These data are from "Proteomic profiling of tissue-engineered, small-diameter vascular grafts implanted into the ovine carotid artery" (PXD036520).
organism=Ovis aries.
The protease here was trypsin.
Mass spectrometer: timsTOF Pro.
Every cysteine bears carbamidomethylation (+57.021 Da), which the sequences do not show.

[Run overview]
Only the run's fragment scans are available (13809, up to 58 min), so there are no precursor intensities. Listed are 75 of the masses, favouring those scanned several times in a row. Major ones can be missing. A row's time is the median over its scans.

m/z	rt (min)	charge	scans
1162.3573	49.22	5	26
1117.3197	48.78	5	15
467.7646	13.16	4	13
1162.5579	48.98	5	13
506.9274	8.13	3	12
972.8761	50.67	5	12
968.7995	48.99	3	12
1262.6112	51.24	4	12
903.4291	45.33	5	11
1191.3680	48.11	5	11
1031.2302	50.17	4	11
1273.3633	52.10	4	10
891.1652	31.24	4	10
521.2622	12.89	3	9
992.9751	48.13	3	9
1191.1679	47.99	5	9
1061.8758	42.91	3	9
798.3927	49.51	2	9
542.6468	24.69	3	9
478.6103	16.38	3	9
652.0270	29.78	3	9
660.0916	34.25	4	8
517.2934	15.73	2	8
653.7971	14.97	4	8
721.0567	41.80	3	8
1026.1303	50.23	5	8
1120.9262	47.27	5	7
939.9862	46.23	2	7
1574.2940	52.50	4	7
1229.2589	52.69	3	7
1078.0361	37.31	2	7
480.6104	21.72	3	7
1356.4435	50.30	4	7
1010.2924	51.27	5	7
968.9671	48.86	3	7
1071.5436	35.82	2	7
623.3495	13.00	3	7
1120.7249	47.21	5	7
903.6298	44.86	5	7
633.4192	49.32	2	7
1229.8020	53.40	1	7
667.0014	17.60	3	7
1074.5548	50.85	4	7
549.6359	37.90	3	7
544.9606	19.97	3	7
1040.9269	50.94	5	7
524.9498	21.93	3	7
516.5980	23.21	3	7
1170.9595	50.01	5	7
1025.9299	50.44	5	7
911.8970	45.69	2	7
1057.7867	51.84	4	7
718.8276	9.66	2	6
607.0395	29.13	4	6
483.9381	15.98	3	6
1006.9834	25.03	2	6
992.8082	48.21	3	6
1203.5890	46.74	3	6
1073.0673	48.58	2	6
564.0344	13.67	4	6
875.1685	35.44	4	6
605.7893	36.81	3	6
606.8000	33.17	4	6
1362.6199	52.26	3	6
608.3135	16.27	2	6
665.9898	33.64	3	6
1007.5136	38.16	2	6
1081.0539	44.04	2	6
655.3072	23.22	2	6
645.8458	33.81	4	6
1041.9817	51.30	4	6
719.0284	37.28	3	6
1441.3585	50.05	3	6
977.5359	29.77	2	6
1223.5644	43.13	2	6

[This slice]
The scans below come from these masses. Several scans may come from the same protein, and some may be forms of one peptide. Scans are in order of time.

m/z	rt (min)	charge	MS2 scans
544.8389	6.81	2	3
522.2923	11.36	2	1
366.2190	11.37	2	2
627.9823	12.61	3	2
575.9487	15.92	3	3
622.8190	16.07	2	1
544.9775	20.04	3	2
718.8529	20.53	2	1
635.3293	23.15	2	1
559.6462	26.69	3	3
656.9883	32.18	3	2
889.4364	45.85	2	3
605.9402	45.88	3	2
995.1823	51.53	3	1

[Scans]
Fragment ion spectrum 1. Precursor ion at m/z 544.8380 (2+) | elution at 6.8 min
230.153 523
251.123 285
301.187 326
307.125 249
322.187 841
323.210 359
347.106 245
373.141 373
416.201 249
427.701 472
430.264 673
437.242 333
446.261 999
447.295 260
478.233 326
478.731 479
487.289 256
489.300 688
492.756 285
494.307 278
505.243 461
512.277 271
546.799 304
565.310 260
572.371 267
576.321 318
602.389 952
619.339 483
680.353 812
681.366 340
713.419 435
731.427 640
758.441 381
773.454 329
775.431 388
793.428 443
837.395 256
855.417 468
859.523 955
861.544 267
Candidate: TKKELASALK
Chance of being right: 99%
Runners-up: none
Protein: Annexin A2 (ANXA2, A2SW69)
Fragment ions: y5 (489.300), y6 (602.389), y7 (731.427), y8 (859.523), y8 2+ (430.264), y9 2+ (494.307), b2 (230.153), b4 (487.289), b7 (758.441), y7-H2O (713.419)

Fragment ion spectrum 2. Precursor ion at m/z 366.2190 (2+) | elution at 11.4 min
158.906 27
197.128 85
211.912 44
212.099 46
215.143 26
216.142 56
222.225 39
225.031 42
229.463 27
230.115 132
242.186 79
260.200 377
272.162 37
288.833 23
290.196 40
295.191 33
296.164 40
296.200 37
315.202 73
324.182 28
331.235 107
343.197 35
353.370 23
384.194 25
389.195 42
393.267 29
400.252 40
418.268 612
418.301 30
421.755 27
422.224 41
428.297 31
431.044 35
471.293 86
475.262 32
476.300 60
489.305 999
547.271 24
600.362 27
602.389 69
Candidate: ELASALK
Chance of being right: 99%
Runners-up: none
Protein: Annexin A2 (ANXA2, A2SW69)
Fragment ions: y2 (260.200), y3 (331.235), y4 (418.268), y5 (489.305), y6 (602.389), y2-H2O (242.186), y5-H2O (471.293), b3-H2O (296.164), a2 (215.143), int(ASA) (230.115), int(LAS) (272.162), int(LASA) (343.197)

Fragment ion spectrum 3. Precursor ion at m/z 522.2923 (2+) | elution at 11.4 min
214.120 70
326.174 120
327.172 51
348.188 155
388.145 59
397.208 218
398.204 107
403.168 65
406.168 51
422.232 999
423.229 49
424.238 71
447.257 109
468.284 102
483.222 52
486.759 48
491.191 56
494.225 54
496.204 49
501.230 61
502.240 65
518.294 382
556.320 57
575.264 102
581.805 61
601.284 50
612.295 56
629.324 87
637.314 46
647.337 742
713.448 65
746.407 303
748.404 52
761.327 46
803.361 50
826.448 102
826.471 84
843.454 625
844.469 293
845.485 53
Candidate: TVPVEAVNSK
Chance of being right: 99%
Runners-up: none
Protein: Cortactin (CTTN, A0AC11C727)
Fragment ions: y3 (348.188), y4 (447.257), y5 (518.294), y6 (647.337), y7 (746.407), y8 (843.454), y8 2+ (422.232), y6-H2O (629.324), int(VN) (214.120), int(PVE) (326.174), int(PVEA) (397.208)

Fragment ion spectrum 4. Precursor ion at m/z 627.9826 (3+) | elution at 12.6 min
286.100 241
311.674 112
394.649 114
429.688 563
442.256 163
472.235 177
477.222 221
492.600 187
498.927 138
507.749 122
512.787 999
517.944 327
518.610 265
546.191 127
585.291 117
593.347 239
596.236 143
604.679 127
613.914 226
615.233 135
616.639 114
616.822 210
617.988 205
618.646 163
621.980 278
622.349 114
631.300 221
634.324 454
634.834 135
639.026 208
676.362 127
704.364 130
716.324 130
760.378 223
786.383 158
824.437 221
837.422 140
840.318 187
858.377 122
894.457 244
Candidate: SNEQRQDIAFAYQRR
Chance of being right: 60%
Runners-up: none
Protein: Annexin A2 (ANXA2, A2SW69), if the peptide is right
Fragment ions: y4 (622.349), y4 2+ (311.674), y8 2+ (512.787), y10 2+ (634.324), y12 3+ (517.944), b7 (858.377), b7 2+ (429.688), y3-NH3 (442.256), y5-NH3 (676.362), y7-NH3 (894.457), b8-H2O 2+ (477.222), p-H2O 3+ (621.980)

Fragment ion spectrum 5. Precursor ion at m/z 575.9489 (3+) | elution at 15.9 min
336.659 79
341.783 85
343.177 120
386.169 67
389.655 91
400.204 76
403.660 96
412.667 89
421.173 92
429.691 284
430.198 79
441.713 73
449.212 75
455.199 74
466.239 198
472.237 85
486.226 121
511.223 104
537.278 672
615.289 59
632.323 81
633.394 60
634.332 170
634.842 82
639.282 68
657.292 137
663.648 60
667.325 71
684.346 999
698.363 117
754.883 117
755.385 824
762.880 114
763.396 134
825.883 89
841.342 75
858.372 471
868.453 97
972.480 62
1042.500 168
Candidate: SNEQRQDIAFAYQR
Chance of being right: 99%
Runners-up: none
Protein: Annexin A2 (ANXA2, A2SW69)
Fragment ions: y3 (466.239), y4 (537.278), y5 (684.346), y6 (755.385), y7 (868.453), y10 2+ (634.332), y11 2+ (698.363), y12 2+ (762.880), b5 (615.289), b7 (858.372), b7 2+ (429.691), b8 2+ (486.226), b9 (1042.500), y3-NH3 (449.212), y5-NH3 (667.325), b7-NH3 (841.342), b7-NH3 2+ (421.173)

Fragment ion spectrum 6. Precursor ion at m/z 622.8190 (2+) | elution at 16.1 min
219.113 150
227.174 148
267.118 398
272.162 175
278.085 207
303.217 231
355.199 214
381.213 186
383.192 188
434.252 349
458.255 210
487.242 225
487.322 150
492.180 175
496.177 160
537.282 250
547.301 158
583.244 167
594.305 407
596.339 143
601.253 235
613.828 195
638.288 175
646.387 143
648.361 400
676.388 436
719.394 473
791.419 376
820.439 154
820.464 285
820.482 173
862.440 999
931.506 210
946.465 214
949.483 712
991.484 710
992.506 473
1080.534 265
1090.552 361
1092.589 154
Candidate: GPVEADELMKR
Chance of being right: 99%
Runners-up: none
Protein: Glucose-6-phosphate dehydrogenase (G6PD, A0AC11C586)
Fragment ions: y2 (303.217), y3 (434.252), y5 (676.388), y7 (862.440), y8 (991.484), y9 (1090.552), y10 2+ (594.305), b4 (383.192), y8-H2O 2+ (487.242), a4 (355.199)

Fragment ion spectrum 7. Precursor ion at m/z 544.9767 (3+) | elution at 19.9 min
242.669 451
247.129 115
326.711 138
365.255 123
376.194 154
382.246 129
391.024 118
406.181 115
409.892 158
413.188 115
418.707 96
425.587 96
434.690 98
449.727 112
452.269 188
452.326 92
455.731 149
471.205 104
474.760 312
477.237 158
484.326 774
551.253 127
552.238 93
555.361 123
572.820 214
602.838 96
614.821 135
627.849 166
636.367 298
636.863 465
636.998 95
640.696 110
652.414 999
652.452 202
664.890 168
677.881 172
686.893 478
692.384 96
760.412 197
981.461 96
Candidate: IFTPLLHHIEREK
Chance of being right: 90%
Runners-up: none
Protein: Glucose-6-phosphate dehydrogenase (G6PD, A0AC11C586)
Fragment ions: y7 2+ (474.760), y10 2+ (636.367), y11 2+ (686.893), y12 2+ (760.412), y10-NH3 2+ (627.849), y11-H2O 2+ (677.881)

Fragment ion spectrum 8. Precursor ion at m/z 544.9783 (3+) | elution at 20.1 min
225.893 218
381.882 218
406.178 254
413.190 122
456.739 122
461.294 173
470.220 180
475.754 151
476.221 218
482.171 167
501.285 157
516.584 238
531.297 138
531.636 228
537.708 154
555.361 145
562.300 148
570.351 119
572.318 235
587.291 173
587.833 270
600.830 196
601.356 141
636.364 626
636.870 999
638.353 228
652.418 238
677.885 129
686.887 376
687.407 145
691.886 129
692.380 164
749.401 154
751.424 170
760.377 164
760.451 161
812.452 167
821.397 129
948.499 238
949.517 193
Candidate: IFTPLLHHIEREK
Chance of being right: 90%
Runners-up: none
Protein: Glucose-6-phosphate dehydrogenase (G6PD, A0AC11C586)
Fragment ions: y7 (948.499), y8 2+ (531.297), y9 2+ (587.833), y10 2+ (636.364), y11 2+ (686.887), y11-H2O 2+ (677.885)

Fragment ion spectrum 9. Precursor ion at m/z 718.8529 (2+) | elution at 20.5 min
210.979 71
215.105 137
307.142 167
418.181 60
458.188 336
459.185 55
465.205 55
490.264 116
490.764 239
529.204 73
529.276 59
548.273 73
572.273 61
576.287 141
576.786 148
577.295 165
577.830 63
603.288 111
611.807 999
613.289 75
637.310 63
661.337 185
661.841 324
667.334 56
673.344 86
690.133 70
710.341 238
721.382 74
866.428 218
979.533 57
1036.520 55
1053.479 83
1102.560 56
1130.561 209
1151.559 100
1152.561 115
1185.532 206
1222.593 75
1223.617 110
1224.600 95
Candidate: DVAGDIFRQQCK
Chance of being right: 99%
Runners-up: none
Protein: Glucose-6-phosphate dehydrogenase (G6PD, A0AC11C586)
Fragment ions: y2 (307.142), y6 (866.428), y7 (979.533), y7 2+ (490.264), y9 (1151.559), y9 2+ (576.287), y10 (1222.593), y10 2+ (611.807), y11 2+ (661.337), b2 (215.105), b5 (458.188), b10 (1130.561), y3-NH3 (418.181), y10-NH3 2+ (603.288), a10 (1102.560), p-NH3 2+ (710.341), y9 2+ iso1 (576.786), y9 iso1 (1152.561)

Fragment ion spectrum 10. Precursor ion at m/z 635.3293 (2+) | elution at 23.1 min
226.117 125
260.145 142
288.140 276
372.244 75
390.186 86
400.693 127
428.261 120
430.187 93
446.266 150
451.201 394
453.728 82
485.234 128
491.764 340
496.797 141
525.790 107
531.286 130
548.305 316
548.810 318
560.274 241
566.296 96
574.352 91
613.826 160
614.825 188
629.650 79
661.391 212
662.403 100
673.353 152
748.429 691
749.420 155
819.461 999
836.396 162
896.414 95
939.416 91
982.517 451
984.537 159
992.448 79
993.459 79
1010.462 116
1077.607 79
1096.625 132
Candidate: LMYNSSNTVLK
Chance of being right: 90%
Runners-up: none
Protein: Myosin ID (MYO1D, A0AC11BVW4)
Fragment ions: y5 (574.352), y6 (661.391), y7 (748.429), b9 (1010.462), b3-H2O (390.186), b9-H2O (992.448), b9-H2O iso1 (993.459)

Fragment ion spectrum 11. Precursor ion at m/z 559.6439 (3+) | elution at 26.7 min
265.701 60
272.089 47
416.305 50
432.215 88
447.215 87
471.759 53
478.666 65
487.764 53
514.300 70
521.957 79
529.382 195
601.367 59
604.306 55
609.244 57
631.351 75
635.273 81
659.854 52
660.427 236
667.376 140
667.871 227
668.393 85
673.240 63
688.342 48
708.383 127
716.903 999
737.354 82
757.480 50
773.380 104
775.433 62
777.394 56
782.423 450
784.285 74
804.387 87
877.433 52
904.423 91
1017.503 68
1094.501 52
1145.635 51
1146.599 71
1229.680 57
Candidate: IMVSRSEVDMLKIR
Chance of being right: 90%
Runners-up: none
Protein: Annexin A2 (ANXA2, A2SW69)
Fragment ions: y3 (416.305), y4 (529.382), y5 (660.427), y11 2+ (667.376), y12 2+ (716.903), y13 2+ (782.423), b9 (1017.503), y10-NH3 (1229.680), y12-NH3 2+ (708.383)

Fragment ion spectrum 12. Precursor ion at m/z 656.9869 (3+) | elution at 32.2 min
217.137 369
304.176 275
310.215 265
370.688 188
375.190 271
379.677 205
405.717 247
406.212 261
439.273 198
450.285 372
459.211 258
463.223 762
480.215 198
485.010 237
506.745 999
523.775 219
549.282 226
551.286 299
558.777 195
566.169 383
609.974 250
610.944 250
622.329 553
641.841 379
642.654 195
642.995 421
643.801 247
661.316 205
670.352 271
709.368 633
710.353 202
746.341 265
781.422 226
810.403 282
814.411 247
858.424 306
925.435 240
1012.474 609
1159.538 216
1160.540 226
Candidate: [Carbamyl]-TDLEKDIVSDTSGDFRK
Chance of being right: 25%
Runners-up: TDLEK[Carbamyl]DIVSDTSGDFRK, 5%
These differ only in where the modification sits.
Protein: Annexin A2 (ANXA2, A2SW69), if the peptide is right
Fragment ions (first sequence): y3 (450.285), y5 (622.329), y6 (709.368), y7 (810.403), y7 2+ (405.717), y8 (925.435), y8 2+ (463.223), y9 (1012.474), y9 2+ (506.745), b7 (858.424), b10 (1159.538), y12-H2O 2+ (661.316), int(FR) (304.176), b10 iso1 (1160.540)

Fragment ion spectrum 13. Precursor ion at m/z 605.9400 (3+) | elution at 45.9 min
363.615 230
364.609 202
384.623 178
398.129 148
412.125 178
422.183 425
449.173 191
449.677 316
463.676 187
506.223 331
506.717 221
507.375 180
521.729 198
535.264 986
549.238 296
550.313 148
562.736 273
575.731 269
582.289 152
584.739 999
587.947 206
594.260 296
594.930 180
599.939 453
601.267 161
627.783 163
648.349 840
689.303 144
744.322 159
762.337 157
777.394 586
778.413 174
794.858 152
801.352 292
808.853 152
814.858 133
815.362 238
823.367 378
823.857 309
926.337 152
Candidate: GLGTDEDSLIEIICSR and a calcium ion in place of two protons (+37.947 Da), position not fixed by the fragments
Chance of being right: 90%
Runners-up: none
Protein: Annexin A2 (ANXA2, A2SW69)
Fragment ions: y3 (422.183), y4 (535.264), y5 (648.349), y6 (777.394), y12 2+ (744.322), y13 2+ (794.858), y14 2+ (823.367), y14 3+ (549.238), b9 (926.337), y14-NH3 2+ (814.858), p-H2O 3+ (599.939), y14-NH3 2+ iso1 (815.362)

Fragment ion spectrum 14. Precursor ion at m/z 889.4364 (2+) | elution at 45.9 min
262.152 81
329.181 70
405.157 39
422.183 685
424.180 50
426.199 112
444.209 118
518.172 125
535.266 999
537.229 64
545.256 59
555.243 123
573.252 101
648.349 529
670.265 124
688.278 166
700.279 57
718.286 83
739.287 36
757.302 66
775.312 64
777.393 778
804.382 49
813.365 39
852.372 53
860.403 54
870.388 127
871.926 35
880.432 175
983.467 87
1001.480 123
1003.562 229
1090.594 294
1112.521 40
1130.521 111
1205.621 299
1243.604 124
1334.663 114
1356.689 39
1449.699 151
Relative to scan 13, the neutral mass is about 37.94 Da lighter. Shared peaks include that scan's y3, y4, y5 and y6. Shifted by that mass, divided by the ion's charge: scan 13's y14 2+ to 804.382.
Candidate: GLGTDEDSLIEIICSR
Chance of being right: 99%
Runners-up: none
Protein: Annexin A2 (ANXA2, A2SW69)
Fragment ions: y2 (262.152), y3 (422.183), y4 (535.266), y5 (648.349), y6 (777.393), y8 (1003.562), y9 (1090.594), y10 (1205.621), y11 (1334.663), y12 (1449.699), y14 2+ (804.382), b4 (329.181), b5 (444.209), b6 (573.252), b7 (688.278), b8 (775.312), b10 (1001.480), b11 (1130.521), b12 (1243.604), b13 (1356.689), y3-NH3 (405.157), b5-H2O (426.199), b6-H2O (555.243), b7-H2O (670.265), b8-H2O (757.302), b9-H2O (870.388), b10-H2O (983.467), b11-H2O (1112.521), a6 (545.256), p-H2O 2+ (880.432)

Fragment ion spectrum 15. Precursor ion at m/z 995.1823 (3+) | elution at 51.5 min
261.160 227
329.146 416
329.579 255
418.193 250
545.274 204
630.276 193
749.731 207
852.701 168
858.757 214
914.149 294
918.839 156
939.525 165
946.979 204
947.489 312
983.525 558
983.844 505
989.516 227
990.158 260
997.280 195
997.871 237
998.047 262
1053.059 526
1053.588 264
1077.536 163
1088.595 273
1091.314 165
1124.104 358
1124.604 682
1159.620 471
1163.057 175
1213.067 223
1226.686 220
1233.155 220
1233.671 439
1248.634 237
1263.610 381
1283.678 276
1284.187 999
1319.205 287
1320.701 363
Candidate: GSTTATFAAAVLYVENERWDGVPFILR
Chance of being right: 90%
Runners-up: none
Protein: Glucose-6-phosphate dehydrogenase (G6PD, A0AC11C586)
Fragment ions: y15 2+ (946.979), y17 2+ (1053.059), y19 2+ (1124.104), y20 2+ (1159.620), y21 2+ (1233.155), y22 2+ (1283.678), y23 2+ (1319.205), b5 (418.193), b4-H2O (329.146), p-NH3 3+ (989.516), y15 2+ iso1 (947.489), y19 2+ iso1 (1124.604)

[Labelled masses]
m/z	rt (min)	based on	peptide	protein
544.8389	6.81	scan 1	TKKELASALK	ANXA2
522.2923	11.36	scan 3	TVPVEAVNSK	CTTN
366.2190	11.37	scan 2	ELASALK	ANXA2
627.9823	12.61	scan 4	SNEQRQDIAFAYQRR (uncertain)	ANXA2, if the peptide is right
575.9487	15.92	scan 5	SNEQRQDIAFAYQR	ANXA2
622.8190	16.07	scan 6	GPVEADELMKR	G6PD
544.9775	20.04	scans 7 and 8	IFTPLLHHIEREK	G6PD
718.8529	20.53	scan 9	DVAGDIFRQQCK	G6PD
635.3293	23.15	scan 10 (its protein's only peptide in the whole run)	LMYNSSNTVLK	MYO1D (rests on one peptide)
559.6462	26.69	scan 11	IMVSRSEVDMLKIR	ANXA2
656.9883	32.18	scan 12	[Carbamyl]-TDLEKDIVSDTSGDFRK (only a guess)	ANXA2, if the peptide is right
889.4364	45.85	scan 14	GLGTDEDSLIEIICSR	ANXA2
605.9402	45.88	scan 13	GLGTDEDSLIEIICSR with a calcium ion in place of two protons (+37.947 Da); the site is not settled	ANXA2
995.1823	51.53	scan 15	GSTTATFAAAVLYVENERWDGVPFILR	G6PD

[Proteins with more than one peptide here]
- Scans 1, 2, 5, 11, 13 and 14: 5 peptides of Annexin A2 (ANXA2, A2SW69). These scans cover residues 64-77, 79-88, 120-135 and 291-304 of its 339 residues. Scans 4 and 12 may belong here too.
- Scans 6, 7, 8, 9 and 15: 4 peptides of Glucose-6-phosphate dehydrogenase (G6PD, A0AC11C586). These scans cover residues 430-456, 474-485, 563-575 and 587-597 of its 614 residues.